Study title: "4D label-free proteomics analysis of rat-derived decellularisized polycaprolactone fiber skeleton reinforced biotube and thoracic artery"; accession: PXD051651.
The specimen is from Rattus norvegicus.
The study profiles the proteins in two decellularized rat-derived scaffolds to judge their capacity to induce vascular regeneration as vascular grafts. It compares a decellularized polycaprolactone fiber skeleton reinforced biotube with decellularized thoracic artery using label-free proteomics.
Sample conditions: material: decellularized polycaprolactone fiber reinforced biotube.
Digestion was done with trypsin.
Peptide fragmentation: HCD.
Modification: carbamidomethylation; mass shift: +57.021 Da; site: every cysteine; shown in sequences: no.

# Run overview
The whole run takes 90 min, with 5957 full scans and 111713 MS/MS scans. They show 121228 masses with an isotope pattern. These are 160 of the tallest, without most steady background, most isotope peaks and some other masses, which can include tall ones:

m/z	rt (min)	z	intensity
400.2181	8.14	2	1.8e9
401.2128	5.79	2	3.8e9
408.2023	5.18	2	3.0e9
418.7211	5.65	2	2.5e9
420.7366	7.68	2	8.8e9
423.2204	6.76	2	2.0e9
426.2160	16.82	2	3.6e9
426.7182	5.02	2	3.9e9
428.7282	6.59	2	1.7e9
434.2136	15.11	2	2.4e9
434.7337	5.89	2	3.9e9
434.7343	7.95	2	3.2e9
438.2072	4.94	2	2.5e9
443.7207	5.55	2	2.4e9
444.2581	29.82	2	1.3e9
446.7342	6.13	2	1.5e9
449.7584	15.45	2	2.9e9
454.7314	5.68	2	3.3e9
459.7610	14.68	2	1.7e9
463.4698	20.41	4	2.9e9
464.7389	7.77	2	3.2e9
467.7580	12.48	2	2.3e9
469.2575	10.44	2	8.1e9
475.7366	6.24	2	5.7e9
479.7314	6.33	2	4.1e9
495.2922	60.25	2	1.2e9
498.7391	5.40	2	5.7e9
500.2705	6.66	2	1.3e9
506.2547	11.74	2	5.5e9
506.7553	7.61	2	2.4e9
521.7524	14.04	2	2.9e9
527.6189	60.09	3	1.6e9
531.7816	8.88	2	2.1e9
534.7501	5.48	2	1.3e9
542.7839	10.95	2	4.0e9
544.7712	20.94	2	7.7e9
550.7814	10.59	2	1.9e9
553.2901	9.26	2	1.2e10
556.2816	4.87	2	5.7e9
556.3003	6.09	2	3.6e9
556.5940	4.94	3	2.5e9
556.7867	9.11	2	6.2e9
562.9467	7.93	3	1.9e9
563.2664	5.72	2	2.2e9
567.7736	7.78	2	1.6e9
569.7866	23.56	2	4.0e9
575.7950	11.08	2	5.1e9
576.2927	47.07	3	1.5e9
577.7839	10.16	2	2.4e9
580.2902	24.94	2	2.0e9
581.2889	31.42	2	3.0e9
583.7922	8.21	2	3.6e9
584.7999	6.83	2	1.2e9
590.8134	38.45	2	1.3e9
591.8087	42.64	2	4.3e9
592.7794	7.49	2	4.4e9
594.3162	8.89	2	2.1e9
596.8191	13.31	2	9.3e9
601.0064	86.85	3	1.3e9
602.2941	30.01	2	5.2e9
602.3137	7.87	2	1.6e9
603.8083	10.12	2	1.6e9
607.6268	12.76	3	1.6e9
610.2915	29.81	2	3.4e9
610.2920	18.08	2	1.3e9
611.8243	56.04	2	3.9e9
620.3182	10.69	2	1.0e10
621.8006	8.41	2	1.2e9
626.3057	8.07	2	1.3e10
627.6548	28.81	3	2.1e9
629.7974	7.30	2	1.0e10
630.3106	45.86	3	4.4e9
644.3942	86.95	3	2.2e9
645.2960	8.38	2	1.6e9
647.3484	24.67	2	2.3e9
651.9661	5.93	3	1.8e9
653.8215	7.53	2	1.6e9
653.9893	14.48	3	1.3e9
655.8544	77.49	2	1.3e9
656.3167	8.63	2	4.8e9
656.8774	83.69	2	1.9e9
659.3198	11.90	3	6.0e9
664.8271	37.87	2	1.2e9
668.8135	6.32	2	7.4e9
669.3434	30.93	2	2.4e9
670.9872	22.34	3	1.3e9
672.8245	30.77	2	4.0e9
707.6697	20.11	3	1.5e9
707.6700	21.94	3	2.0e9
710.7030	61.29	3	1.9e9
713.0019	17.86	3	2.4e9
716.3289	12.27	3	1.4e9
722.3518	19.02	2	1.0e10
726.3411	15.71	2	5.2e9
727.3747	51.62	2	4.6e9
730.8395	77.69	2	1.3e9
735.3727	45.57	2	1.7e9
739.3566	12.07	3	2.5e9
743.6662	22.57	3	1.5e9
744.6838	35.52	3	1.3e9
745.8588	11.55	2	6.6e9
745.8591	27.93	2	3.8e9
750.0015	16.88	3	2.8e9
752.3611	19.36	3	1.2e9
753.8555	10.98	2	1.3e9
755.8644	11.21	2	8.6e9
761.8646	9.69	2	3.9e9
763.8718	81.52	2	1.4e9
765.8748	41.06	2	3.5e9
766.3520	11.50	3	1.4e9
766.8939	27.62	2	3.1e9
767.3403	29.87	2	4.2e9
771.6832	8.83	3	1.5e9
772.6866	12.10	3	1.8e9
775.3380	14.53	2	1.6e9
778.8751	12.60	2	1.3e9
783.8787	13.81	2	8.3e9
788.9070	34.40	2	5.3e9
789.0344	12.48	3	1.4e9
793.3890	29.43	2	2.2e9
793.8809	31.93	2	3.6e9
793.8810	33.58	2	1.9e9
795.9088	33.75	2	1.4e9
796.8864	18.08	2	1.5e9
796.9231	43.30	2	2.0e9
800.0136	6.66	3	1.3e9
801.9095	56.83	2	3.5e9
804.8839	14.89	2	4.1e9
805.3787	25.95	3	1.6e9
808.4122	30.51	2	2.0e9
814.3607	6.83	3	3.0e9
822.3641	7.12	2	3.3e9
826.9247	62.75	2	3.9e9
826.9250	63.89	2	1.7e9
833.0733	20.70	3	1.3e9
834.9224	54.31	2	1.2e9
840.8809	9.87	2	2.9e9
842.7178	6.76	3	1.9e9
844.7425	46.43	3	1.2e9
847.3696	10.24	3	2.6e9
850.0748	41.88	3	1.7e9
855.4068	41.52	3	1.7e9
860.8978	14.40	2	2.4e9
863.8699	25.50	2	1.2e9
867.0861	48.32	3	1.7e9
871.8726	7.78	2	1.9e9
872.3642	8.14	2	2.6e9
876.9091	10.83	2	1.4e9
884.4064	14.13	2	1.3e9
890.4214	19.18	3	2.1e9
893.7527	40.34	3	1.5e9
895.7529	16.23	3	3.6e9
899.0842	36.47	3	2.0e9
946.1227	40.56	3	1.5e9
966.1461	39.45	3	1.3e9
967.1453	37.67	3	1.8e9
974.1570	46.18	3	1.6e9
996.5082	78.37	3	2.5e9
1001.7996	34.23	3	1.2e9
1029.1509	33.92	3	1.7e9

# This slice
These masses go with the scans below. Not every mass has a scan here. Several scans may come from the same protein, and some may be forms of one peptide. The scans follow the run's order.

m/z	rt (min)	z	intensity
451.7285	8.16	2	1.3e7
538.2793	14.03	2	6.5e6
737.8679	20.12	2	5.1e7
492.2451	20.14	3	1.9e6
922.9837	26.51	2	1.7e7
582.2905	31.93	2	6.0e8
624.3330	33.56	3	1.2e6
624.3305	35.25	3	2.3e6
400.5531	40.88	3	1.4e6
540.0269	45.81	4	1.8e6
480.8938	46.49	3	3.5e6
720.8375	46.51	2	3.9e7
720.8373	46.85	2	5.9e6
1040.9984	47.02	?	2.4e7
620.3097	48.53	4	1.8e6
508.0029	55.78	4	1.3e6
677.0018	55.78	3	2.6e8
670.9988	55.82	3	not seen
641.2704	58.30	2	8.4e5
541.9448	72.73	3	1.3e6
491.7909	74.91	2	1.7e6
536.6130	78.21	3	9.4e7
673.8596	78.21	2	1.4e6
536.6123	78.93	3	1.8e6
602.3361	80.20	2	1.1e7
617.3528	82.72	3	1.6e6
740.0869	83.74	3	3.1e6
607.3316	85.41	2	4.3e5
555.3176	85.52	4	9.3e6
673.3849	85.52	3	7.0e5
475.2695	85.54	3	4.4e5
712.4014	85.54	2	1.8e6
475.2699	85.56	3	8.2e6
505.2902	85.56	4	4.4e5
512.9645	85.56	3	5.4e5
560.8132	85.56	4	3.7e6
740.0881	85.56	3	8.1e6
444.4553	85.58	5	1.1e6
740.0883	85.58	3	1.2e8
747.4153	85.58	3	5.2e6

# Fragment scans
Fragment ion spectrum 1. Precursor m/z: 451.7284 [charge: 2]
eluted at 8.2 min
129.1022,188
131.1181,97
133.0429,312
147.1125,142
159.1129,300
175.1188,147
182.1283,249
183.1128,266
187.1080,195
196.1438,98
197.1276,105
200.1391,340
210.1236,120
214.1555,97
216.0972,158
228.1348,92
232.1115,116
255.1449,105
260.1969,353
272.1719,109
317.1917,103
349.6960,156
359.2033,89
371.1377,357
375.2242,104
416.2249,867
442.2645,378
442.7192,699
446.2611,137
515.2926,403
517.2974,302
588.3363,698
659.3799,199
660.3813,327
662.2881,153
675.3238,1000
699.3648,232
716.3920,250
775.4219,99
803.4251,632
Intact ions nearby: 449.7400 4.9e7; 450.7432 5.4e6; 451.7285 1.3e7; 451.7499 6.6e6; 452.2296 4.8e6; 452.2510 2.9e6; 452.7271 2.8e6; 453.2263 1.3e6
Top hit: QVCVGSPR
Estimated confidence: 99%
Matched peaks:
mz,ion
133.0429,immonium C(cam)
175.1188,y1
200.1391,a2
210.1236,b2-H2O
228.1348,b2
255.1449,y2-NH3
272.1719,y2
359.2033,y3
371.1377,b3-NH3
416.2249,y4
442.7192,precursor-H2O++
515.2926,y5
675.3238,y6

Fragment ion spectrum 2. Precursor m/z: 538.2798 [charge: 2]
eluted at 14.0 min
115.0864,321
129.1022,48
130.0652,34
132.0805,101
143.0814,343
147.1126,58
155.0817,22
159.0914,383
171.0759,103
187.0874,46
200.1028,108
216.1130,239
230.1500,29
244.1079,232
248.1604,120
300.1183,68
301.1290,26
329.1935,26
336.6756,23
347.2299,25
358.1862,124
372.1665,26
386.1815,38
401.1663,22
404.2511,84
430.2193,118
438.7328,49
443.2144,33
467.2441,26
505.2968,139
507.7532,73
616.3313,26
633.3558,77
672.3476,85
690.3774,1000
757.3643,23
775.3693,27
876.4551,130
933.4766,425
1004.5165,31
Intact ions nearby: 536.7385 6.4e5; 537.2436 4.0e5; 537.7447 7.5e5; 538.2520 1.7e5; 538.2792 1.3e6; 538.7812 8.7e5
Top hit: AAGWGQTGVTK
Estimated confidence: 99%
Matched peaks:
mz,ion
115.0864,a2
129.1022,y1-H2O
143.0814,b2
147.1126,y1
159.0914,immonium W
200.1028,b3
216.1130,internal GW-CO
230.1500,y2-H2O
244.1079,internal GW
248.1604,y2
301.1290,internal GWG
347.2299,y3
358.1862,a4
372.1665,internal WGQ
386.1815,b4
404.2511,y4
430.2193,y8-NH3++
438.7328,y8++
467.2441,y9++
505.2968,y5
616.3313,y6-NH3
633.3558,y6
690.3774,y7
876.4551,y8
933.4766,y9
1004.5165,y10

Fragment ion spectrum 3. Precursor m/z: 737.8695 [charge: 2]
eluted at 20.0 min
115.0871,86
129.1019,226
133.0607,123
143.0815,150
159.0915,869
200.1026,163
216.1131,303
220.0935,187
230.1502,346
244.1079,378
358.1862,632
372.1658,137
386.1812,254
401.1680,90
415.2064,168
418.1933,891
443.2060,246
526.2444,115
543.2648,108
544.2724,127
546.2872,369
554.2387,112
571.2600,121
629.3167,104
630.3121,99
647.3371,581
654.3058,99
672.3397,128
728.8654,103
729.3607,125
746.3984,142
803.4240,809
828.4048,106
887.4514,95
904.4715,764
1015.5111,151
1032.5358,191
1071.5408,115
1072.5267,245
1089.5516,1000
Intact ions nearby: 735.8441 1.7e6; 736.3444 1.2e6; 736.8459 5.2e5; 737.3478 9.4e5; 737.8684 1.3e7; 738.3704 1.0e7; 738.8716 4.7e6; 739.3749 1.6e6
Relative to scan 2, the neutral mass is about 399.18 Da heavier. The peaks in common include that scan's b2, b3 and b4. Shifted by that mass: that scan's y1 to 546.2872 (y5 here), y2 to 647.3371 (y6 here), y3 to 746.3984 (y7 here), y4 to 803.4240 (y8 here), y5 to 904.4715 (y9 here).
Top hit: AAGWGQTGVTKPTSN
Estimated confidence: 99%
Matched peaks:
mz,ion
115.0871,a2
133.0607,y1
143.0815,b2
159.0915,immonium W
200.1026,b3
216.1131,internal GW-CO
220.0935,y2
230.1502,internal TK
244.1079,internal GW
358.1862,a4
372.1658,internal WGQ
386.1812,b4
401.1680,y4-NH3
415.2064,a5
418.1933,y4
443.2060,b5
543.2648,a6
546.2872,y5
554.2387,b6-NH3
571.2600,b6
630.3121,y6-NH3
647.3371,y6
654.3058,b7-H2O
728.8654,precursor-H2O++
729.3607,precursor-NH3++
746.3984,y7
803.4240,y8
828.4048,b9
887.4514,y9-NH3
904.4715,y9
1015.5111,y10-NH3
1032.5358,y10
1071.5408,y11-H2O
1072.5267,y11-NH3
1089.5516,y11

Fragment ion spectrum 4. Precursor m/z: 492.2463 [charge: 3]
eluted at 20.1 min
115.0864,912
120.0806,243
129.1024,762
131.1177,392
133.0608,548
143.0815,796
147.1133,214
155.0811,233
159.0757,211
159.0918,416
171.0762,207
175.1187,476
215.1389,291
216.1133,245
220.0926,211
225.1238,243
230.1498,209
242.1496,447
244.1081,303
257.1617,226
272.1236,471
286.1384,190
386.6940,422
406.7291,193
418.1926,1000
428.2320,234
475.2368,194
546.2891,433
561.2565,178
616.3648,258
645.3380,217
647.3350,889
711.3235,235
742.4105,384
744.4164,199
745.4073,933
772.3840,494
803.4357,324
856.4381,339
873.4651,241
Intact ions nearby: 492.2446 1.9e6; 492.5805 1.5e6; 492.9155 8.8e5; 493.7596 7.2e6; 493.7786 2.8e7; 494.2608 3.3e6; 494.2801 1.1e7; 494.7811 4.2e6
Same neutral mass as scan 3, at another charge and at about the same time. The peaks in common include scan 3's b2, y1, y2, y4, y5 and y6.
Top hit: AAGWGQTGVTKPTSN
Estimated confidence: 99%
Matched peaks:
mz,ion
115.0864,a2
133.0608,y1
143.0815,b2
159.0918,immonium W
220.0926,y2
286.1384,internal PTS
418.1926,y4
546.2891,y5
647.3350,y6
711.3235,b8-H2O

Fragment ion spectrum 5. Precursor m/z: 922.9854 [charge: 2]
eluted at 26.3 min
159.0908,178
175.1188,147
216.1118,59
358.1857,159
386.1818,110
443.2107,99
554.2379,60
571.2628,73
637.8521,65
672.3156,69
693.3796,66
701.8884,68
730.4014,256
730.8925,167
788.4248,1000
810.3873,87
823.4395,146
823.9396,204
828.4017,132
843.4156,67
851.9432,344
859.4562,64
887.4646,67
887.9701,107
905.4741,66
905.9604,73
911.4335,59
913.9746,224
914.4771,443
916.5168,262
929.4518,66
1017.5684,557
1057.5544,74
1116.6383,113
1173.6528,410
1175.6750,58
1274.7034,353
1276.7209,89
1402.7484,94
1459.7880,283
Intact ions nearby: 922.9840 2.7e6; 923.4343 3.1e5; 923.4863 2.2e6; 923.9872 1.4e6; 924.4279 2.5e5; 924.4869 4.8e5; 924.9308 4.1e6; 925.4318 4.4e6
Against scan 3, the neutral mass is about 370.23 Da heavier. Shared peaks include scan 3's b4, b5, b6 and b9. Shifted by that mass: that scan's y4 to 788.4248 (y7 here), y5 to 916.5168 (y8 here), y6 to 1017.5684 (y9 here), y7 to 1116.6383 (y10 here), y8 to 1173.6528 (y11 here).
Top hit: AAGWGQTGVTKPTSNTLR
Estimated confidence: 99%
Matched peaks:
mz,ion
159.0908,immonium W
175.1188,y1
358.1857,a4
386.1818,b4
443.2107,b5
554.2379,b6-NH3
571.2628,b6
637.8521,y12++
672.3156,b7
693.3796,y13-NH3++
701.8884,y13++
730.4014,y14++
788.4248,y7
810.3873,b9-H2O
823.4395,y15++
823.9396,y15++ 13C
828.4017,b9
851.9432,y16++
887.4646,y17++
887.9701,y17++ 13C
911.4335,b10-H2O
913.9746,precursor-H2O++
914.4771,precursor-NH3++
916.5168,y8
929.4518,b10
1017.5684,y9
1057.5544,b11
1116.6383,y10
1173.6528,y11
1274.7034,y12
1402.7484,y13
1459.7880,y14

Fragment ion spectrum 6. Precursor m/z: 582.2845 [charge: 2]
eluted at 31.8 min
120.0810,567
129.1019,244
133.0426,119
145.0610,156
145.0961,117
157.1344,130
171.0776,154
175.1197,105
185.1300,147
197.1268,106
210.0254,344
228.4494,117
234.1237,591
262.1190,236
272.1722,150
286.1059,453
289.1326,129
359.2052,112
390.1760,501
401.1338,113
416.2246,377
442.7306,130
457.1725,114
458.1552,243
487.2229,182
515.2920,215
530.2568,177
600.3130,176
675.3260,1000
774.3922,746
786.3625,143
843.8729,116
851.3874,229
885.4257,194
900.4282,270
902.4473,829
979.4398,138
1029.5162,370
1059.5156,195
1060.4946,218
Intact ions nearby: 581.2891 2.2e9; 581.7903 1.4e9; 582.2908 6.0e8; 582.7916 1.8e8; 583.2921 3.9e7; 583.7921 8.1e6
Compared with scan 1, the neutral mass is about 261.11 Da heavier. Recurring here: that scan's y1, y2, y3, y4, y5 and y6.
Top hit: NFQVCVGSPR
Estimated confidence: 99%
Matched peaks:
mz,ion
120.0810,immonium F
133.0426,immonium C(cam)
145.0610,internal GS
175.1197,y1
234.1237,a2
262.1190,b2
272.1722,y2
359.2052,y3
390.1760,b3
416.2246,y4
442.7306,y8-H2O++
515.2920,y5
675.3260,y6
774.3922,y7
885.4257,y8-NH3
902.4473,y8

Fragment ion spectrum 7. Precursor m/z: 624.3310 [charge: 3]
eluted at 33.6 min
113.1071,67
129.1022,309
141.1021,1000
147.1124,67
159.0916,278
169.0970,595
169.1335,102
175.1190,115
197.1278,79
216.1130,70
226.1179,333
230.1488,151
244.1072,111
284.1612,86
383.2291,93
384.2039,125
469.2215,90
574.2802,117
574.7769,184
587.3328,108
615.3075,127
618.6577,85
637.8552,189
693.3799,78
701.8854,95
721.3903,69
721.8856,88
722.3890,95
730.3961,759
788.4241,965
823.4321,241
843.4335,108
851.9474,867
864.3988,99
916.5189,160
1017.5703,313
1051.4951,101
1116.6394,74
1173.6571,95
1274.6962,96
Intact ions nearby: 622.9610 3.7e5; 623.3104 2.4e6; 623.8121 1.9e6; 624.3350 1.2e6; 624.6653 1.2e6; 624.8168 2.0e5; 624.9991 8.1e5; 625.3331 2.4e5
Relative to scan 5, the neutral mass is about 26.01 Da heavier. Shared peaks include that scan's y10, y11, y12, y12++, y13++, y14++, y15++ and y16++. Moved by the same mass: that scan's b5 to 469.2215.
Top hit: (+26)-AAGWGQTGVTKPTSNTLR
Estimated confidence: 80%
Not ruled out: none of these 20%
Matched peaks:
mz,ion
141.1021,a2
159.0916,immonium W
169.0970,b2
175.1190,y1
216.1130,internal GW-CO
226.1179,b3
230.1488,internal TK
244.1072,internal GW
469.2215,b5
587.3328,y11++
618.6577,precursor-NH3+++
637.8552,y12++
701.8854,y13++
721.3903,y14-H2O++
721.8856,y14-NH3++
722.3890,y14-NH3++ 13C
730.3961,y14++
788.4241,y7
823.4321,y15++
843.4335,y16-NH3++
851.9474,y16++
916.5189,y8
1017.5703,y9
1116.6394,y10
1173.6571,y11
1274.6962,y12

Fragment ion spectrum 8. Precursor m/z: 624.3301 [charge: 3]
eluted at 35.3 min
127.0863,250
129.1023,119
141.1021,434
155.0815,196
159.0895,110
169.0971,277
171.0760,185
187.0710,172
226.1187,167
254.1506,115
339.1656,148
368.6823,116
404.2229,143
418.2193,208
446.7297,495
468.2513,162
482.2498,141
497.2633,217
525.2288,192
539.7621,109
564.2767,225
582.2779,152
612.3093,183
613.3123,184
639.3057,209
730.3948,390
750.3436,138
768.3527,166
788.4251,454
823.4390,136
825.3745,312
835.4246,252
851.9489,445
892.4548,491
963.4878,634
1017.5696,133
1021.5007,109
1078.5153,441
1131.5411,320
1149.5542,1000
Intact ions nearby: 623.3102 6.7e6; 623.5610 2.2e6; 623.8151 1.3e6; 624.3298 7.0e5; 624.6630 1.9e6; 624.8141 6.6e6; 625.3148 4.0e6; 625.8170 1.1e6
Top hit: (+26)-AAGWGQTGVTKPTSNTLR
Estimated confidence: 30%
Not ruled out: none of these 70%
Matched peaks:
mz,ion
141.1021,a2
159.0895,immonium W
169.0971,b2
226.1187,b3
730.3948,y14++
788.4251,y7
823.4390,y15++
851.9489,y16++
1017.5696,y9

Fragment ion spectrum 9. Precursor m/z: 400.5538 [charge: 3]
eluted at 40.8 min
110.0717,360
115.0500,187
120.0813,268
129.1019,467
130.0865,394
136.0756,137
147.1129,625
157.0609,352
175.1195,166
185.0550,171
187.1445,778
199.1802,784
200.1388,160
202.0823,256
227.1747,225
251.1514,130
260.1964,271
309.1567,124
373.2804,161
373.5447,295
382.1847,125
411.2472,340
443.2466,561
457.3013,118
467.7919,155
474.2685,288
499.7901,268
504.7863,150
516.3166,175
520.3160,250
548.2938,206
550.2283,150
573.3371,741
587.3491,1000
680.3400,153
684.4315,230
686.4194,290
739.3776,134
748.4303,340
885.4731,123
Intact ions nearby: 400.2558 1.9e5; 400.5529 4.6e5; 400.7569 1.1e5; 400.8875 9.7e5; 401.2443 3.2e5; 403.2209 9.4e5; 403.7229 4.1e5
Top hit: SNLHDIM(ox)LLK
Estimated confidence: 85%
Not ruled out: SNIHDIM(ox)LLK 15%
Matched peaks (first sequence):
mz,ion
110.0717,immonium H
129.1019,y1-H2O
130.0865,y1-NH3
147.1129,y1
185.0550,b2-NH3
187.1445,y3++
199.1802,internal LL-CO
202.0823,b2
227.1747,internal LL
251.1514,internal LH
260.1964,y2
373.2804,y3
411.2472,y7-CH4SO++
443.2466,y7++
467.7919,y8-CH4SO++
499.7901,y8++
520.3160,y4
548.2938,y9-NH3++
550.2283,b5-NH3
680.3400,b6
684.4315,y6-CH4SO
748.4303,y6

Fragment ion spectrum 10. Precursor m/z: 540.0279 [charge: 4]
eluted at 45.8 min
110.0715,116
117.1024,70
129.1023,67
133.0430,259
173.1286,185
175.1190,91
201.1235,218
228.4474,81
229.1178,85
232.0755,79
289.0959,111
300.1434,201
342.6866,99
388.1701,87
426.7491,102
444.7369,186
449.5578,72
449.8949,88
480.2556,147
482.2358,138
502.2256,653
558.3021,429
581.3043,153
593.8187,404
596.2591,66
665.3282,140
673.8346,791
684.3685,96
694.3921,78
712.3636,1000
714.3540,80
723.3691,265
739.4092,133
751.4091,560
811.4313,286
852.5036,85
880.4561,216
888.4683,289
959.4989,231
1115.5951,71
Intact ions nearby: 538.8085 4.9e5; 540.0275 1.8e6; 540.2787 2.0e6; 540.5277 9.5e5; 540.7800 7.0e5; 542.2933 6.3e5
Top hit: KGDSGGPLVCAGVAHGIVSYGR
Estimated confidence: 99%
Matched peaks:
mz,ion
110.0715,immonium H
133.0430,immonium C(cam)
175.1190,y1
232.0755,internal CA
289.0959,internal CAG
300.1434,b7++
444.7369,y8++
449.5578,y13+++
449.8949,y13+++ 13C
480.2556,y9++
482.2358,y4
502.2256,b6
558.3021,y11++
581.3043,y5
593.8187,y12++
665.3282,y13-NH3++
673.8346,y13++
684.3685,a8
694.3921,y6
712.3636,b8
723.3691,y14++
751.4091,y7
811.4313,b9
888.4683,y8
959.4989,y9
1115.5951,y11

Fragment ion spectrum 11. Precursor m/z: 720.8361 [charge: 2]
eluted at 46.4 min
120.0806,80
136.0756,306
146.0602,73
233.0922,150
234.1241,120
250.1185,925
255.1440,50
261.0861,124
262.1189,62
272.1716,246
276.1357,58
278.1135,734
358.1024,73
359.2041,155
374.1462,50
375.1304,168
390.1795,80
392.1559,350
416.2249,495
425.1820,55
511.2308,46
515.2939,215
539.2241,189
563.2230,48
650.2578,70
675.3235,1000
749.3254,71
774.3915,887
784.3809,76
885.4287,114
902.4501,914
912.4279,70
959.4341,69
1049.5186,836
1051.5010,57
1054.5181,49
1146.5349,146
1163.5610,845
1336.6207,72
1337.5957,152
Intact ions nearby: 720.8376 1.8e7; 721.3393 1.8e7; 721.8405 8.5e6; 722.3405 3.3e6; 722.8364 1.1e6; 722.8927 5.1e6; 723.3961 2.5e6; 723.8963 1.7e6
Relative to scan 6, the neutral mass is about 277.10 Da heavier. The peaks in common include that scan's y2, y3, y4, y5, y6, y7 and y8. Shifted by that mass: scan 6's b2 to 539.2241 (b4 here).
Top hit: NYNFQVCVGSPR
Estimated confidence: 99%
Matched peaks:
mz,ion
120.0806,immonium F
136.0756,immonium Y
234.1241,internal NF-CO
250.1185,a2
255.1440,y2-NH3
261.0861,b2-NH3
262.1189,internal NF
272.1716,y2
276.1357,internal FQ
278.1135,b2
359.2041,y3
374.1462,b3-H2O
375.1304,b3-NH3
390.1795,internal NFQ
392.1559,b3
416.2249,y4
425.1820,internal YNF
511.2308,a4
515.2939,y5
539.2241,b4
650.2578,b5-NH3
675.3235,y6
749.3254,b6-NH3
774.3915,y7
885.4287,y8-NH3
902.4501,y8
1049.5186,y9
1146.5349,y10-NH3
1163.5610,y10

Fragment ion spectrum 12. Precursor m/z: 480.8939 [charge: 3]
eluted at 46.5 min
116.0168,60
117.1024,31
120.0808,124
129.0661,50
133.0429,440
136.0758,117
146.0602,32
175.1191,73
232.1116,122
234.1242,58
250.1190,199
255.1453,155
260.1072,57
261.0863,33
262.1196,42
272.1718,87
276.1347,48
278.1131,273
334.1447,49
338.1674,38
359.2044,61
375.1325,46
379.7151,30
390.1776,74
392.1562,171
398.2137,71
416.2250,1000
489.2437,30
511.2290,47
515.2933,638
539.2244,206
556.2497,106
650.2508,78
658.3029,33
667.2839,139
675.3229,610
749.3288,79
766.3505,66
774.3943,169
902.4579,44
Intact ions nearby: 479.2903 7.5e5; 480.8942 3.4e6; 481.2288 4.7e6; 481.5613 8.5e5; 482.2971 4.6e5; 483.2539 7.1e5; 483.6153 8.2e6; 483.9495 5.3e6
The same neutral mass as scan 11, at another charge and at about the same time. Shared peaks include that scan's b4, y2, y3, y4, y5, y6, y7 and y8.
Top hit: NYNFQVCVGSPR
Estimated confidence: 99%
Matched peaks:
mz,ion
120.0808,immonium F
133.0429,immonium C(cam)
136.0758,immonium Y
175.1191,y1
232.1116,internal VC-CO
234.1242,internal NF-CO
250.1190,a2
255.1453,y2-NH3
260.1072,internal VC
261.0863,b2-NH3
262.1196,internal NF
272.1718,y2
276.1347,internal FQ
278.1131,b2
338.1674,y6++
359.2044,y3
375.1325,b3-NH3
390.1776,internal NFQ
392.1562,b3
398.2137,y4-H2O
416.2250,y4
489.2437,internal NFQV
511.2290,a4
515.2933,y5
539.2244,b4
650.2508,b5-NH3
658.3029,y6-NH3
667.2839,b5
675.3229,y6
749.3288,b6-NH3
766.3505,b6
774.3943,y7
902.4579,y8

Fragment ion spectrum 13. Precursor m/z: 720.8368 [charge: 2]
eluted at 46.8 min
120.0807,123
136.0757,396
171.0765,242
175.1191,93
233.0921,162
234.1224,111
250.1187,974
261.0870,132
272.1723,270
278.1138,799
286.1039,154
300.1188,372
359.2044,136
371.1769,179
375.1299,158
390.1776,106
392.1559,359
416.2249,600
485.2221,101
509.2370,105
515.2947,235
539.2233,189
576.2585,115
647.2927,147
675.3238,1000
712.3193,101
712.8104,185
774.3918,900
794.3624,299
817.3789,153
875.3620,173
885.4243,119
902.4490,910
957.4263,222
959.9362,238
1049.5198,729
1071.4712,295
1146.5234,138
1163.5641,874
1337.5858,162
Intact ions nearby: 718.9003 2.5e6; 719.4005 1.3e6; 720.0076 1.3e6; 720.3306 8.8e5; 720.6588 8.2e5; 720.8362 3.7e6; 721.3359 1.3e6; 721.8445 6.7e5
Same neutral mass as scan 12, at another charge and at about the same time. The peaks in common include that scan's y1, y2, y3, y4, y5, y6, y7 and y8.
Top hit: NYNFQVCVGSPR
Estimated confidence: 99%
Matched peaks:
mz,ion
120.0807,immonium F
136.0757,immonium Y
175.1191,y1
250.1187,a2
261.0870,b2-NH3
272.1723,y2
278.1138,b2
359.2044,y3
375.1299,b3-NH3
390.1776,internal NFQ
392.1559,b3
416.2249,y4
515.2947,y5
539.2233,b4
675.3238,y6
712.3193,precursor-NH3++
774.3918,y7
885.4243,y8-NH3
902.4490,y8
1049.5198,y9
1163.5641,y10

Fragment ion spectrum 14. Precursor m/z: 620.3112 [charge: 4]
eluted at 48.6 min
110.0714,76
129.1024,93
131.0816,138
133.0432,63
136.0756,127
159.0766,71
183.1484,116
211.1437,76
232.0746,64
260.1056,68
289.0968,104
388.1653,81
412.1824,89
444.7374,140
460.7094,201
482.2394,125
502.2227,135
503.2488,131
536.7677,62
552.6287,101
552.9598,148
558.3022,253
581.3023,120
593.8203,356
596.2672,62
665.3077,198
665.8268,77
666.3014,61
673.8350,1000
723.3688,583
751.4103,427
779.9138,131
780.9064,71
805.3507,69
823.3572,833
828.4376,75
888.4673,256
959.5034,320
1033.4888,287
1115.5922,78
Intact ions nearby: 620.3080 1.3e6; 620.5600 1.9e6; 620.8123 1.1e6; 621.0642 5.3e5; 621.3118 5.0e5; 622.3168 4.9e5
Relative to scan 10, the neutral mass is about 321.13 Da heavier. Shared peaks include that scan's y8, y8++, y9, y11, y11++, y12++, y13++ and y14++. Moved by the same mass, divided by the ion's charge: that scan's b6 to 823.3572 (b9 here), b7++ to 460.7094 (b10++ here), b8 to 1033.4888 (b11 here).
Top hit: SAYKGDSGGPLVCAGVAHGIVSYGR
Estimated confidence: 99%
Matched peaks:
mz,ion
110.0714,immonium H
131.0816,a2
133.0432,immonium C(cam)
136.0756,immonium Y
159.0766,b2
183.1484,internal PL-CO
211.1437,internal PL
232.0746,internal CA
260.1056,internal VC
289.0968,internal CAG
388.1653,internal VCAG
412.1824,b9++
444.7374,y8++
460.7094,b10++
482.2394,y4
552.6287,y16+++
552.9598,y16+++ 13C
558.3022,y11++
581.3023,y5
593.8203,y12++
673.8350,y13++
723.3688,y14++
751.4103,y7
779.9138,y15++
805.3507,b9-H2O
823.3572,b9
828.4376,y16++
888.4673,y8
959.5034,y9
1033.4888,b11
1115.5922,y11

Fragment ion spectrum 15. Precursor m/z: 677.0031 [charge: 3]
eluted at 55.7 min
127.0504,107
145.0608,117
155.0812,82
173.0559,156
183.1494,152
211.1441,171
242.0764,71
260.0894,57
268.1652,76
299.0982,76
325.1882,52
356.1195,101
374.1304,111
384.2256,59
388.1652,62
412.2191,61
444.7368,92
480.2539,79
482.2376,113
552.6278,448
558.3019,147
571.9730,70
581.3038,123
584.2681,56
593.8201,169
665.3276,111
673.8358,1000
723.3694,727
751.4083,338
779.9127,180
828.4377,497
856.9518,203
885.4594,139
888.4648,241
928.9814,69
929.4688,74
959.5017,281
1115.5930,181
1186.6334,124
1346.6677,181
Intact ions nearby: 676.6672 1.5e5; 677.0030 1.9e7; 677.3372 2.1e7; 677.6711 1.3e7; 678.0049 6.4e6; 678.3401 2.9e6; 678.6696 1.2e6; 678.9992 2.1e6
Compared with scan 10, this peptide measures about 128.10 Da lighter. The peaks in common include that scan's y8++, y9, y9++, y11, y11++, y12++, y13++ and y14++. Shifted by that mass: that scan's b6 to 374.1304 (b5 here), b8 to 584.2681 (b7 here).
Top hit: GDSGGPLVCAGVAHGIVSYGR
Estimated confidence: 99%
Matched peaks:
mz,ion
145.0608,a2
155.0812,internal GP
173.0559,b2
183.1494,internal PL-CO
211.1441,internal PL
242.0764,b3-H2O
260.0894,b3
268.1652,internal GPL
299.0982,b4-H2O
325.1882,internal GGPL
356.1195,b5-H2O
374.1304,b5
388.1652,internal VCAG
444.7368,y8++
480.2539,y9++
482.2376,y4
558.3019,y11++
581.3038,y5
584.2681,b7
593.8201,y12++
665.3276,b8-H2O
673.8358,y13++
723.3694,y14++
751.4083,y7
779.9127,y15++
828.4377,y16++
856.9518,y17++
885.4594,y18++
888.4648,y8
928.9814,y19++
959.5017,y9
1115.5930,y11
1186.6334,y12
1346.6677,y13

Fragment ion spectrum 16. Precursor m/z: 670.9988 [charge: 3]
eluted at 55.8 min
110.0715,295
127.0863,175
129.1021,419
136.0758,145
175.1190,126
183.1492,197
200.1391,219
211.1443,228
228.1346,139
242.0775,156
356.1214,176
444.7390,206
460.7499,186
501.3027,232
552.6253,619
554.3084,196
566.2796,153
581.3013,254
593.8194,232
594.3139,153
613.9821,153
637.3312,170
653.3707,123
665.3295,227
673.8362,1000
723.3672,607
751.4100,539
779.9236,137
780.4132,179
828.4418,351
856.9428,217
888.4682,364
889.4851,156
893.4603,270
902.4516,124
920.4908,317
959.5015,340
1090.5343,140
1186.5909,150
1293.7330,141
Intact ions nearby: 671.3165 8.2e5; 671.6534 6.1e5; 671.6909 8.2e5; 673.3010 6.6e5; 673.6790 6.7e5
Top hit: GDS(-h2o)GGPLVCAGVAHGIVSYGR
Estimated confidence: 50%
Not ruled out: GD(-h2o)SGGPLVCAGVAHGIVSYGR 35%; none of these 15%
Matched peaks (first sequence):
mz,ion
110.0715,immonium H
136.0758,immonium Y
175.1190,y1
183.1492,internal PL-CO
211.1443,internal PL
228.1346,internal AGV
242.0775,b3
356.1214,b5
444.7390,y8++
581.3013,y5
593.8194,y12++
637.3312,a8
665.3295,b8
673.8362,y13++
723.3672,y14++
751.4100,y7
779.9236,y15++
828.4418,y16++
856.9428,y17++
888.4682,y8
959.5015,y9

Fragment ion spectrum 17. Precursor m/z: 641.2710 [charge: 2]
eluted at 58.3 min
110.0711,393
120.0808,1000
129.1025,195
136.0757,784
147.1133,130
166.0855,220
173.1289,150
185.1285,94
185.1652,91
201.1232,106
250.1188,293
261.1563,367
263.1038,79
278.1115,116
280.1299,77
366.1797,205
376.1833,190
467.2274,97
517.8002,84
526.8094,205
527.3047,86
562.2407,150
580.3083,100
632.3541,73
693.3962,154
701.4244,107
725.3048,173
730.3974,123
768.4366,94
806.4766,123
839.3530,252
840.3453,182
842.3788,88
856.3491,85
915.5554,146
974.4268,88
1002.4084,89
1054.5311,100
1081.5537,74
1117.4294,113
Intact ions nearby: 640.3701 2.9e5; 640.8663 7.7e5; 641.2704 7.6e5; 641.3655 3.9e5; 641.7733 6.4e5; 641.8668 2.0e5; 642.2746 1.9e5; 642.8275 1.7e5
Top hit: NYFHYNYNF
Estimated confidence: 99%
Matched peaks:
mz,ion
110.0711,immonium H
120.0808,immonium F
136.0757,immonium Y
166.0855,y1
250.1188,a2
263.1038,y2-NH3
278.1115,b2
280.1299,y2
562.2407,b4
725.3048,b5
839.3530,b6
840.3453,y6-NH3
1002.4084,b7

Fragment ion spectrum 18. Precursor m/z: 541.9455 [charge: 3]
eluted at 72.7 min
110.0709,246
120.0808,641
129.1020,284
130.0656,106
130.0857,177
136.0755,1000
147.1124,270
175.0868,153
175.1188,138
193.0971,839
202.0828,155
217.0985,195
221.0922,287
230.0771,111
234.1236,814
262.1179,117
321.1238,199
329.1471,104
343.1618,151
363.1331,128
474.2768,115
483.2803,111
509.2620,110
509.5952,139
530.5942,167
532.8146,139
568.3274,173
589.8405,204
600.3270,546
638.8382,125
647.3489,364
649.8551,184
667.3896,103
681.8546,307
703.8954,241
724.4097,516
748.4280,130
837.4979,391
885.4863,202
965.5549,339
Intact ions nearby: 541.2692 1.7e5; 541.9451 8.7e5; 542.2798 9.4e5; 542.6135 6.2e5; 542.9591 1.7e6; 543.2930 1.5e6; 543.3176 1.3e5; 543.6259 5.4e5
Top hit: NFYSNLHDIM(ox)LLK
Estimated confidence: 85%
Not ruled out: none of these 15%
Matched peaks:
mz,ion
110.0709,immonium H
120.0808,immonium F
129.1020,y1-H2O
130.0857,y1-NH3
136.0755,immonium Y
147.1124,y1
202.0828,internal SN
234.1236,a2
262.1179,b2
568.3274,y10-CH4SO++
600.3270,y10++
649.8551,y11-CH4SO++
681.8546,y11++
748.4280,y6
885.4863,y7

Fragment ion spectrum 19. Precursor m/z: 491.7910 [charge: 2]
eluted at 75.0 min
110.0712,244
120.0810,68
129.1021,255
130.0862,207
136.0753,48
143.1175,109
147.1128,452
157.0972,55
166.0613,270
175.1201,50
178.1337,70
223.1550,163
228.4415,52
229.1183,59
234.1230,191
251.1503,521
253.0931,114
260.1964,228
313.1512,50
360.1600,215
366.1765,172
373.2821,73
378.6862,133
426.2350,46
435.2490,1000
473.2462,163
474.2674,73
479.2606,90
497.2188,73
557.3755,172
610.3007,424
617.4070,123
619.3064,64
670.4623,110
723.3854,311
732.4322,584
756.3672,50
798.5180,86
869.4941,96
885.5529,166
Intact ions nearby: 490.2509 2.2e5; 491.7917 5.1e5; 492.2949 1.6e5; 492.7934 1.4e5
Compared with scan 9, the neutral mass is about 217.07 Da lighter. Shared peaks include that scan's y1, y2 and y3.
Top hit: LHDIMLLK
Estimated confidence: 85%
Not ruled out: IHDIMLLK 15%
Matched peaks (first sequence):
mz,ion
110.0712,immonium H
129.1021,y1-H2O
130.0862,y1-NH3
147.1128,y1
223.1550,a2
229.1183,internal DI
251.1503,b2
253.0931,internal HD
260.1964,y2
360.1600,internal DIM
366.1765,b3
373.2821,y3
435.2490,y7++
473.2462,internal DIML
479.2606,b4
497.2188,internal HDIM
610.3007,b5
617.4070,y5
723.3854,b6
732.4322,y6
869.4941,y7

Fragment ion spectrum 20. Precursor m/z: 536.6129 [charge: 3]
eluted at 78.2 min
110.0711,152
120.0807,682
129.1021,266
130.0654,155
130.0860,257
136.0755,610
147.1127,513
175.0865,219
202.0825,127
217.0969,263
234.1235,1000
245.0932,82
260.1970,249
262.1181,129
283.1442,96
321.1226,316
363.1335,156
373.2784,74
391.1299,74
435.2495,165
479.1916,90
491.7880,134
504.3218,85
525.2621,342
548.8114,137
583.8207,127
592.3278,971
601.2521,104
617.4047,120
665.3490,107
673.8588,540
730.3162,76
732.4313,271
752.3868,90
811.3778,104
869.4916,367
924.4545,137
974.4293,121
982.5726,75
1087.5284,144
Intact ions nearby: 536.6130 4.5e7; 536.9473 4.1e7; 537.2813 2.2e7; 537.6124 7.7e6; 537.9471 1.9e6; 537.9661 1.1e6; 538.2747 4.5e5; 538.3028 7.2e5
Compared with scan 18, this peptide measures about 16.00 Da lighter. Recurring here: scan 18's b2 and y1. Moved by the same mass, divided by the ion's charge: that scan's y6 to 732.4313, y7 to 869.4916, y10++ to 592.3278, y11++ to 673.8588.
Top hit: NFYSNLHDIMLLK
Estimated confidence: 99%
Matched peaks:
mz,ion
110.0711,immonium H
120.0807,immonium F
129.1021,y1-H2O
130.0860,y1-NH3
136.0755,immonium Y
147.1127,y1
202.0825,internal SN
234.1235,a2
245.0932,b2-NH3
260.1970,y2
262.1181,b2
373.2784,y3
435.2495,y7++
491.7880,y8++
504.3218,y4
548.8114,y9++
583.8207,y10-NH3++
592.3278,y10++
617.4047,y5
665.3490,y11-NH3++
673.8588,y11++
732.4313,y6
869.4916,y7
982.5726,y8

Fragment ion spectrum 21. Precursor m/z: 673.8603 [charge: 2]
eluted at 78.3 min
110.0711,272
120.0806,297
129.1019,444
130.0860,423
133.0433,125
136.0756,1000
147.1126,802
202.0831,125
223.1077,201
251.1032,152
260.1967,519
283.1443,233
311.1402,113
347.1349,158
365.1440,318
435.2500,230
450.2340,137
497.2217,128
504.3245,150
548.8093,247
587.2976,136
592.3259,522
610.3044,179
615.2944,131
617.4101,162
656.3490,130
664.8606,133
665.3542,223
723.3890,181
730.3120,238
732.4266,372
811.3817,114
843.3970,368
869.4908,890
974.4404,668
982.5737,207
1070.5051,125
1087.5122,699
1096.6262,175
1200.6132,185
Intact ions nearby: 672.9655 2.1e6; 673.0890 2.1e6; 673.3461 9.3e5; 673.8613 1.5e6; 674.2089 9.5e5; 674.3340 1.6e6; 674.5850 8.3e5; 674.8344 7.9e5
Against scan 20, the neutral mass is about 261.11 Da lighter. The two peak together, so the shorter may have broken off the longer in the ion source. Recurring here: that scan's y4, y5, y6, y7, y7++, y8, y9++ and y10++.
Top hit: YSNLHDIMLLK
Estimated confidence: 99%
Matched peaks:
mz,ion
110.0711,immonium H
129.1019,y1-H2O
130.0860,y1-NH3
136.0756,immonium Y
147.1126,y1
202.0831,internal SN
223.1077,a2
251.1032,b2
260.1967,y2
347.1349,b3-H2O
365.1440,b3
435.2500,y7++
504.3245,y4
548.8093,y9++
587.2976,a5
592.3259,y10++
615.2944,b5
617.4101,y5
664.8606,precursor-H2O++
665.3542,precursor-NH3++
730.3120,b6
732.4266,y6
843.3970,b7
869.4908,y7
974.4404,b8
982.5737,y8
1070.5051,b9-NH3
1087.5122,b9
1096.6262,y9
1200.6132,b10

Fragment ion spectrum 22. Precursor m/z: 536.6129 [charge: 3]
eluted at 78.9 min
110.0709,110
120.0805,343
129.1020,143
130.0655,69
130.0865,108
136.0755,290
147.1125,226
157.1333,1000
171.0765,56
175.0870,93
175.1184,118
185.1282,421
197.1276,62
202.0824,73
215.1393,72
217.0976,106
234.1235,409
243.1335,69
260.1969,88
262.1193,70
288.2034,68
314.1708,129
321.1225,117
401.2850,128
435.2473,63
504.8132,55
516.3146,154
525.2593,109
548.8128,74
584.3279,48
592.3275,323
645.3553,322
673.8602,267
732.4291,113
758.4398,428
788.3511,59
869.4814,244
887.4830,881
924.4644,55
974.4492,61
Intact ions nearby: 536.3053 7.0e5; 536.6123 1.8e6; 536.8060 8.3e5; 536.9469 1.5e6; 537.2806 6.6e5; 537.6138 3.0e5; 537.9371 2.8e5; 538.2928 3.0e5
The same precursor as scan 20. The peaks in common include that scan's y1, y2, y6, y7, y7++, y9++, y10++ and y11++.
Top hit: NFYSNLHDIMLLK
Estimated confidence: 99%
Matched peaks:
mz,ion
110.0709,immonium H
120.0805,immonium F
129.1020,y1-H2O
130.0865,y1-NH3
136.0755,immonium Y
147.1125,y1
234.1235,a2
260.1969,y2
262.1193,b2
435.2473,y7++
548.8128,y9++
592.3275,y10++
673.8602,y11++
732.4291,y6
869.4814,y7

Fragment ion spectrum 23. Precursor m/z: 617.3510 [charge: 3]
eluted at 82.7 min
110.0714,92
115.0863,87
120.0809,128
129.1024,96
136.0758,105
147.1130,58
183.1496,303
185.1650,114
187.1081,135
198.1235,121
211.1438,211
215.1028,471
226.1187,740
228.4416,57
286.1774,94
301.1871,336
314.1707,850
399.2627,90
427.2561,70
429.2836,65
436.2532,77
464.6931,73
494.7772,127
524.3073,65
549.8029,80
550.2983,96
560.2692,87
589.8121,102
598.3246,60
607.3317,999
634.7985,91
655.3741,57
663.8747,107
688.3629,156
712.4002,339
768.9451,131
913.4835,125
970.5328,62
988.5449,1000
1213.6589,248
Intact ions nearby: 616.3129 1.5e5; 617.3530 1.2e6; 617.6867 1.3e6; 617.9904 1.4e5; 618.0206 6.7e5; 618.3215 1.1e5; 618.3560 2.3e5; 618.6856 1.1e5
Top hit: VDVIPLPQPSDFLKPGK
Estimated confidence: 99%
Matched peaks:
mz,ion
120.0809,immonium F
129.1024,y1-H2O
147.1130,y1
183.1496,internal IP-CO
187.1081,a2
198.1235,internal PQ-CO
211.1438,internal IP
215.1028,b2
226.1187,internal PQ
286.1774,a3
301.1871,y3
314.1707,b3
399.2627,a4
427.2561,b4
429.2836,y4
436.2532,internal PLPQ
494.7772,y9++
524.3073,b5
549.8029,y10-H2O++
550.2983,y10-NH3++
560.2692,internal PSDFL
598.3246,y11-H2O++
607.3317,y11++
663.8747,y12++
688.3629,internal PSDFLK
712.4002,y13++
768.9451,y14++
970.5328,y9-H2O
988.5449,y9
1213.6589,y11

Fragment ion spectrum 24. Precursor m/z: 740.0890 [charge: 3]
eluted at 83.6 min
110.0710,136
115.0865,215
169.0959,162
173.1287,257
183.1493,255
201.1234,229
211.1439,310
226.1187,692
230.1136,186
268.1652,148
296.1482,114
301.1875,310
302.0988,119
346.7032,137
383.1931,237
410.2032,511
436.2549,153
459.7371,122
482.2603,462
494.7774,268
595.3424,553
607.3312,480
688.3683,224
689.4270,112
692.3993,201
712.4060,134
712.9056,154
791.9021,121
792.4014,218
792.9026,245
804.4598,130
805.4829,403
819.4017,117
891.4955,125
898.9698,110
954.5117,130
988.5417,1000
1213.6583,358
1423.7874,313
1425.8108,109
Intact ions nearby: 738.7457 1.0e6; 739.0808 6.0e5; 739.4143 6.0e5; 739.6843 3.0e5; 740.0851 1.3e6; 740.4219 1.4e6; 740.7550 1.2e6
Compared with scan 23, this peptide measures about 368.21 Da heavier. Recurring here: that scan's y3, y9, y9++, y11, y11++ and y13++.
Top hit: VTPAVDVIPLPQPSDFLKPGK
Estimated confidence: 90%
Matched peaks:
mz,ion
173.1287,a2
201.1234,b2
268.1652,internal PAV
301.1875,y3
383.1931,internal PAVD
410.2032,internal PQPS
436.2549,internal PLPQ
482.2603,internal PAVDV
494.7774,y9++
595.3424,internal PAVDVI
607.3312,y11++
688.3683,internal PSDFLK
689.4270,y6
712.4060,y13++
712.9056,y13++ 13C
804.4598,y7
891.4955,y8
988.5417,y9
1213.6583,y11
1423.7874,y13

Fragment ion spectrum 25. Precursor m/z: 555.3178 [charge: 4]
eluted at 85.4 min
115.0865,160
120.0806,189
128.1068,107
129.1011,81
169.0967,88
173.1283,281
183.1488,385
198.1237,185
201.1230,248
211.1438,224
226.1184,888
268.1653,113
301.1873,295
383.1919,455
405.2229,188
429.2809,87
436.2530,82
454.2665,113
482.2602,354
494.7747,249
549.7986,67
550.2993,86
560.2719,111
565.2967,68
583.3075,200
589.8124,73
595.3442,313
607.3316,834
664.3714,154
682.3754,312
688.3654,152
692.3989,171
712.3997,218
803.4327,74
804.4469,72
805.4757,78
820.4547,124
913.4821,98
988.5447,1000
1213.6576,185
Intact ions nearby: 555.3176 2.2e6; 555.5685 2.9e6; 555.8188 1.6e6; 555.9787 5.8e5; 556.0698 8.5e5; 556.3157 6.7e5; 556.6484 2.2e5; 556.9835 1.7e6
Same neutral mass as scan 24, in a different charge state, but 2 min later. The peaks in common include scan 24's b2, y3, y9, y9++, y11, y11++ and y13++.
Top hit: VTPAVDVIPLPQPSDFLKPGK
Estimated confidence: 90%
Matched peaks:
mz,ion
120.0806,immonium F
129.1011,y1-H2O
169.0967,internal PA
173.1283,a2
183.1488,internal IP-CO
198.1237,internal PQ-CO
201.1230,b2
211.1438,internal IP
226.1184,internal PQ
268.1653,internal PAV
301.1873,y3
383.1919,internal PAVD
405.2229,y11+++
429.2809,y4
436.2530,internal PLPQ
482.2602,internal PAVDV
494.7747,y9++
549.7986,y10-H2O++
550.2993,y10-H2O++ 13C
560.2719,internal PSDFL
565.2967,b6-H2O
583.3075,b6
595.3442,internal PAVDVI
607.3316,y11++
664.3714,b7-H2O
682.3754,b7
688.3654,internal PSDFLK
712.3997,y13++
988.5447,y9
1213.6576,y11

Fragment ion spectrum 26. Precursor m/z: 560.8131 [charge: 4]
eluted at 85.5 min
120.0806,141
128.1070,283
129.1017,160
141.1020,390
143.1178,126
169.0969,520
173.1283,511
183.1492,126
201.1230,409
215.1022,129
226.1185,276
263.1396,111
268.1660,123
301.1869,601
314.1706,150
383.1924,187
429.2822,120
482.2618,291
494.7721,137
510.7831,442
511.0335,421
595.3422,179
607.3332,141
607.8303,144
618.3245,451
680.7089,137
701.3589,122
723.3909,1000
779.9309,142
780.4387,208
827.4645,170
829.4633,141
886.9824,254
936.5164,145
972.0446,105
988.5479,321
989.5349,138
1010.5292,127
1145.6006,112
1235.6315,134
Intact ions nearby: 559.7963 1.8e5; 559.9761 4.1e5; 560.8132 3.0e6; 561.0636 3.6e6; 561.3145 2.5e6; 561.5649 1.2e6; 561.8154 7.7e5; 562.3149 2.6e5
Top hit: unknown

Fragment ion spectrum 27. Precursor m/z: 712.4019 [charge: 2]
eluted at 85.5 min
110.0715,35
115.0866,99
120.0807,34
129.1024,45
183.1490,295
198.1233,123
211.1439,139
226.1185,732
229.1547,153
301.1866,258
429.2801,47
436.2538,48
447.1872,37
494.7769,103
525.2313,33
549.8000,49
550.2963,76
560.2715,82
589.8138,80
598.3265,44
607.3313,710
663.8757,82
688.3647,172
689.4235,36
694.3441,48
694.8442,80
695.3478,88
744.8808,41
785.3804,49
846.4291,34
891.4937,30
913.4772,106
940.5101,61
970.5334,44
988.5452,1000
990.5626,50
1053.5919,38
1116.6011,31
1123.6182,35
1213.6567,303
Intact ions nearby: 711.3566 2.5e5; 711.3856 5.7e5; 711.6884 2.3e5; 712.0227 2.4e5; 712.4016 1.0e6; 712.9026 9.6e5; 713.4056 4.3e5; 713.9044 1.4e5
Compared with scan 23, this peptide measures about 426.24 Da lighter. Recurring here: scan 23's y3, y4, y9, y9++, y11, y11++ and y12++.
Top hit: PLPQPSDFLKPGK
Estimated confidence: 99%
Matched peaks:
mz,ion
120.0807,immonium F
129.1024,y1-H2O
183.1490,a2
198.1233,internal PQ-CO
211.1439,b2
226.1185,internal PQ
301.1866,y3
429.2801,y4
436.2538,b4
447.1872,internal PSDF
494.7769,y9++
525.2313,internal PQPSD
549.8000,y10-H2O++
550.2963,y10-NH3++
560.2715,internal PSDFL
598.3265,y11-H2O++
607.3313,y11++
663.8757,y12++
688.3647,internal PSDFLK
891.4937,y8
970.5334,y9-H2O
988.5452,y9
1116.6011,y10
1123.6182,b10
1213.6567,y11

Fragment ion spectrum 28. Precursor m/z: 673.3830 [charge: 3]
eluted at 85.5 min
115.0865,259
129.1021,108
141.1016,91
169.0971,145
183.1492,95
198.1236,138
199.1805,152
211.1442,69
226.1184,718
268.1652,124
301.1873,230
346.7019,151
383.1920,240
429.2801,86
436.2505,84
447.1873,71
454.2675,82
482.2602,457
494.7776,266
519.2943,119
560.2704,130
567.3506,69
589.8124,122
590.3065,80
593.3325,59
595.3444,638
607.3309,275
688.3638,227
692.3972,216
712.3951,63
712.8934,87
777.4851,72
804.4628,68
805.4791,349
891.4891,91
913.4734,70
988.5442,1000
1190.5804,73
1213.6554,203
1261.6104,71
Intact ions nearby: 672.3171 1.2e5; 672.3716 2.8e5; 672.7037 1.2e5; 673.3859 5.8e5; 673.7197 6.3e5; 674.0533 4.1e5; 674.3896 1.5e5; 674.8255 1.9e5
Compared with scan 23, the neutral mass is about 168.10 Da heavier. Recurring here: that scan's y3, y4, y9, y9++, y11, y11++ and y13++. Shifted by that mass: that scan's b2 to 383.1920 (b4 here), b3 to 482.2602 (b5 here), b4 to 595.3444 (b6 here), b5 to 692.3972 (b7 here).
Top hit: PAVDVIPLPQPSDFLKPGK
Estimated confidence: 99%
Matched peaks:
mz,ion
129.1021,y1-H2O
141.1016,a2
169.0971,b2
183.1492,internal IP-CO
198.1236,internal PQ-CO
211.1442,internal IP
226.1184,internal PQ
268.1652,b3
301.1873,y3
383.1920,b4
429.2801,y4
447.1873,internal PSDF
454.2675,a5
482.2602,b5
494.7776,y9++
560.2704,internal PSDFL
567.3506,a6
595.3444,b6
607.3309,y11++
688.3638,internal PSDFLK
692.3972,b7
712.3951,y13++
712.8934,y13++ 13C
777.4851,a8
804.4628,y7
805.4791,b8
891.4891,y8
988.5442,y9
1213.6554,y11

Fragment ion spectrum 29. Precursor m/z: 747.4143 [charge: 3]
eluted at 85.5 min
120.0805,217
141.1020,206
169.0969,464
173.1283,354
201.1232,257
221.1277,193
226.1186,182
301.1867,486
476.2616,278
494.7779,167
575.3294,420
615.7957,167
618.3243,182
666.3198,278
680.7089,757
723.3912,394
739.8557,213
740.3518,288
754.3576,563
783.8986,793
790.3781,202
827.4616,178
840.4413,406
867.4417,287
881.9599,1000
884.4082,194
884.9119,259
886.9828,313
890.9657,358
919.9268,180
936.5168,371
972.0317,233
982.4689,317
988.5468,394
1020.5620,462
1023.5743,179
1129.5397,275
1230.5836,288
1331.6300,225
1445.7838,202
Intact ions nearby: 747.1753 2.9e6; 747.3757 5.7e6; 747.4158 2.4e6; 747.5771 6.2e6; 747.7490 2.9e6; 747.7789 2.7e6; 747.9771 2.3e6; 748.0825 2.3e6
Top hit: no reliable match

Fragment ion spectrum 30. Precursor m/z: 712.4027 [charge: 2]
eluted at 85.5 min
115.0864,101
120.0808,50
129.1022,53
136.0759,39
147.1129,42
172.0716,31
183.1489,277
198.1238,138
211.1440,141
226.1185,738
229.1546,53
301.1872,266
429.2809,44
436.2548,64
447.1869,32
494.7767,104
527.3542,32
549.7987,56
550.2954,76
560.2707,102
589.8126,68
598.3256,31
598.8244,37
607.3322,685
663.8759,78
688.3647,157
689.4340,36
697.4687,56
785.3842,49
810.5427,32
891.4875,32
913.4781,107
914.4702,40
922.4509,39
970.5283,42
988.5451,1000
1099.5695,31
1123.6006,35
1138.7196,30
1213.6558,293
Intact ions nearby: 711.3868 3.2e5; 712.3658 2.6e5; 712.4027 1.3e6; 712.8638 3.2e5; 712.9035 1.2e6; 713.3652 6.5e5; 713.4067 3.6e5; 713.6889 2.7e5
Same precursor as scan 27 and at about the same time. Shared peaks include that scan's y3, y4, y8, y9, y9++, y11, y11++ and y12++.
Top hit: PLPQPSDFLKPGK
Estimated confidence: 99%
Matched peaks:
mz,ion
120.0808,immonium F
129.1022,y1-H2O
147.1129,y1
183.1489,a2
198.1238,internal PQ-CO
211.1440,b2
226.1185,internal PQ
301.1872,y3
429.2809,y4
436.2548,b4
447.1869,internal PSDF
494.7767,y9++
549.7987,y10-H2O++
550.2954,y10-NH3++
560.2707,internal PSDFL
598.3256,y11-H2O++
598.8244,y11-NH3++
607.3322,y11++
663.8759,y12++
688.3647,internal PSDFLK
689.4340,y6
891.4875,y8
970.5283,y9-H2O
988.5451,y9
1099.5695,y10-NH3
1213.6558,y11

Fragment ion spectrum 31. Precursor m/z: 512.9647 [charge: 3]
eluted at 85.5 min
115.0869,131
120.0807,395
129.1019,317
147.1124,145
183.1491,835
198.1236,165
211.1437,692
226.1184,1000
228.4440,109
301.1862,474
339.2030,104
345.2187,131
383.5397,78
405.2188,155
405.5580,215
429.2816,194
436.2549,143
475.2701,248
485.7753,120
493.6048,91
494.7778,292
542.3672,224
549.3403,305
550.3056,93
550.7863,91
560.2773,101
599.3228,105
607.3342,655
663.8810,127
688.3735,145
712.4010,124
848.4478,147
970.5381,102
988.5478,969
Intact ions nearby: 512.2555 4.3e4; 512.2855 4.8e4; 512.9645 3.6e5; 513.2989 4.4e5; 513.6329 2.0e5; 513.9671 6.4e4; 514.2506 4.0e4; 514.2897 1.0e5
Relative to scan 30, the neutral mass is about 113.08 Da heavier. The two peak together, so the shorter may have broken off the longer in the ion source. Shared peaks include that scan's y1, y3, y4, y9, y9++, y11++ and y12++. Moved by the same mass: scan 30's b4 to 549.3403 (b5 here).
Top hit: IPLPQPSDFLKPGK
Estimated confidence: 99%
Matched peaks:
mz,ion
120.0807,immonium F
129.1019,y1-H2O
147.1124,y1
183.1491,a2
198.1236,internal PQ-CO
211.1437,b2
226.1184,internal PQ
301.1862,y3
339.2030,internal LPQ
345.2187,y6++
429.2816,y4
436.2549,internal PLPQ
475.2701,y13+++
485.7753,y9-H2O++
494.7778,y9++
542.3672,y5
549.3403,b5
607.3342,y11++
663.8810,y12++
712.4010,y13++
848.4478,b8
970.5381,y9-H2O
988.5478,y9

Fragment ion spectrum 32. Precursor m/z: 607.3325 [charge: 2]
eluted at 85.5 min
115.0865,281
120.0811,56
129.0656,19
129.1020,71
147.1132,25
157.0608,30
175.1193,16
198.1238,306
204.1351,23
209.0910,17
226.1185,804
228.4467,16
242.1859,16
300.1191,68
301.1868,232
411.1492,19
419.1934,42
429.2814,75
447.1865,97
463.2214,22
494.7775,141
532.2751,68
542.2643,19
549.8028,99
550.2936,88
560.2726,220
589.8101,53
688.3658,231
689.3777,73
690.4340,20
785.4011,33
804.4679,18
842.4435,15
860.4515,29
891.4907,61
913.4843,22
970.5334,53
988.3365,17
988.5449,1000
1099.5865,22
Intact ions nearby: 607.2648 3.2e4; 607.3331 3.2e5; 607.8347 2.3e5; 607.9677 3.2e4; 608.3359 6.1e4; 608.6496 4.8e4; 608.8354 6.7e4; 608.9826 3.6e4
Against scan 27, the neutral mass is about 210.14 Da lighter. Shared peaks include that scan's y3, y4, y8, y9 and y9++. Moved by the same mass: scan 27's b4 to 226.1185 (b2 here), b10 to 913.4843 (b8 here).
Top hit: PQPSDFLKPGK
Estimated confidence: 99%
Matched peaks:
mz,ion
120.0811,immonium F
129.1020,y1-H2O
147.1132,y1
198.1238,a2
204.1351,y2
209.0910,b2-NH3
226.1185,b2
242.1859,internal LK
300.1191,internal PSD
301.1868,y3
429.2814,y4
447.1865,internal PSDF
463.2214,internal SDFL
494.7775,y9++
549.8028,y10-H2O++
550.2936,y10-NH3++
560.2726,internal PSDFL
688.3658,internal PSDFLK
804.4679,y7
891.4907,y8
913.4843,b8
970.5334,y9-H2O
988.5449,y9
1099.5865,y10-NH3

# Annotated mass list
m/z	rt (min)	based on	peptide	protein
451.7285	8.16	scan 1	QVCVGSPR	Mcpt1
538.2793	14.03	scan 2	AAGWGQTGVTK	Mcpt1
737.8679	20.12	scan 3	AAGWGQTGVTKPTSN	Mcpt1
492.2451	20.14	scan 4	AAGWGQTGVTKPTSN	Mcpt1
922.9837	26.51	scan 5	AAGWGQTGVTKPTSNTLR	Mcpt1
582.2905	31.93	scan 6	NFQVCVGSPR	Mcpt1
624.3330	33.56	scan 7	(+26)-AAGWGQTGVTKPTSNTLR (uncertain)	Mcpt1, if the peptide is right
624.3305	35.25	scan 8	(+26)-AAGWGQTGVTKPTSNTLR (only a guess)	Mcpt1, if the peptide is right
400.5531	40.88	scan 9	SNLHDIM(ox)LLK	Mcpt1
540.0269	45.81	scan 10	KGDSGGPLVCAGVAHGIVSYGR	Mcpt1
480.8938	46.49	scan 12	NYNFQVCVGSPR	Mcpt1
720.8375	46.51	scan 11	NYNFQVCVGSPR	Mcpt1
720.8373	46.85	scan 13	NYNFQVCVGSPR	Mcpt1
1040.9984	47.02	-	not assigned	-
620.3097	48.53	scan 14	SAYKGDSGGPLVCAGVAHGIVSYGR	Mcpt1
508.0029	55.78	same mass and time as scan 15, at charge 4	GDSGGPLVCAGVAHGIVSYGR	Mcpt1
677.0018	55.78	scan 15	GDSGGPLVCAGVAHGIVSYGR	Mcpt1
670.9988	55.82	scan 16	GDS(-h2o)GGPLVCAGVAHGIVSYGR (site uncertain)	Mcpt1
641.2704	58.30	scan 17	NYFHYNYNF	Mcpt1
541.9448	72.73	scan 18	NFYSNLHDIM(ox)LLK	Mcpt1
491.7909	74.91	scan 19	LHDIMLLK	Mcpt1 (or a close relative)
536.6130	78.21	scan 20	NFYSNLHDIMLLK	Mcpt1
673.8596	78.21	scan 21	YSNLHDIMLLK	Mcpt1
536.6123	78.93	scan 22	NFYSNLHDIMLLK	Mcpt1
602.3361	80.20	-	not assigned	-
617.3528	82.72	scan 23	VDVIPLPQPSDFLKPGK	Mcpt1
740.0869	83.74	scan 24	VTPAVDVIPLPQPSDFLKPGK	Mcpt1
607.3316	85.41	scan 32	PQPSDFLKPGK	Mcpt1
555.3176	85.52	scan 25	VTPAVDVIPLPQPSDFLKPGK	Mcpt1
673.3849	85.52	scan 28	PAVDVIPLPQPSDFLKPGK	Mcpt1
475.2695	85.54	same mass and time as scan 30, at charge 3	PLPQPSDFLKPGK	Mcpt1
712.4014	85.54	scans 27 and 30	PLPQPSDFLKPGK	Mcpt1
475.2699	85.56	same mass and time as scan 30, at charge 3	PLPQPSDFLKPGK	Mcpt1
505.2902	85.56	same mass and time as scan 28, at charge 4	PAVDVIPLPQPSDFLKPGK	Mcpt1
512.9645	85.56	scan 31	IPLPQPSDFLKPGK	Mcpt1
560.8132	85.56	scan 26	not assigned	-
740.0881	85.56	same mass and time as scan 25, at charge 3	VTPAVDVIPLPQPSDFLKPGK	Mcpt1
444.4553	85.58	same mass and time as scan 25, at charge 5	VTPAVDVIPLPQPSDFLKPGK	Mcpt1
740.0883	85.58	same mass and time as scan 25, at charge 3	VTPAVDVIPLPQPSDFLKPGK	Mcpt1
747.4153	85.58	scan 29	not assigned	-

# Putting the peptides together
- Scans 1, 2, 3, 4, 5, 6, 9, 10, 11, 12, 13, 14, 15, 16, 17, 18, 19, 20, 21, 22, 23, 24, 25, 27, 28, 30, 31 and 32: 20 peptides of Mast cell protease 1 (Mcpt1, P09650). These scans cover residues 102-114, 121-141, 145-162, 176-192 and 196-220 of its 260 residues. 1 of the peptides could also come from a close relative. Scans 7 and 8 may belong here too.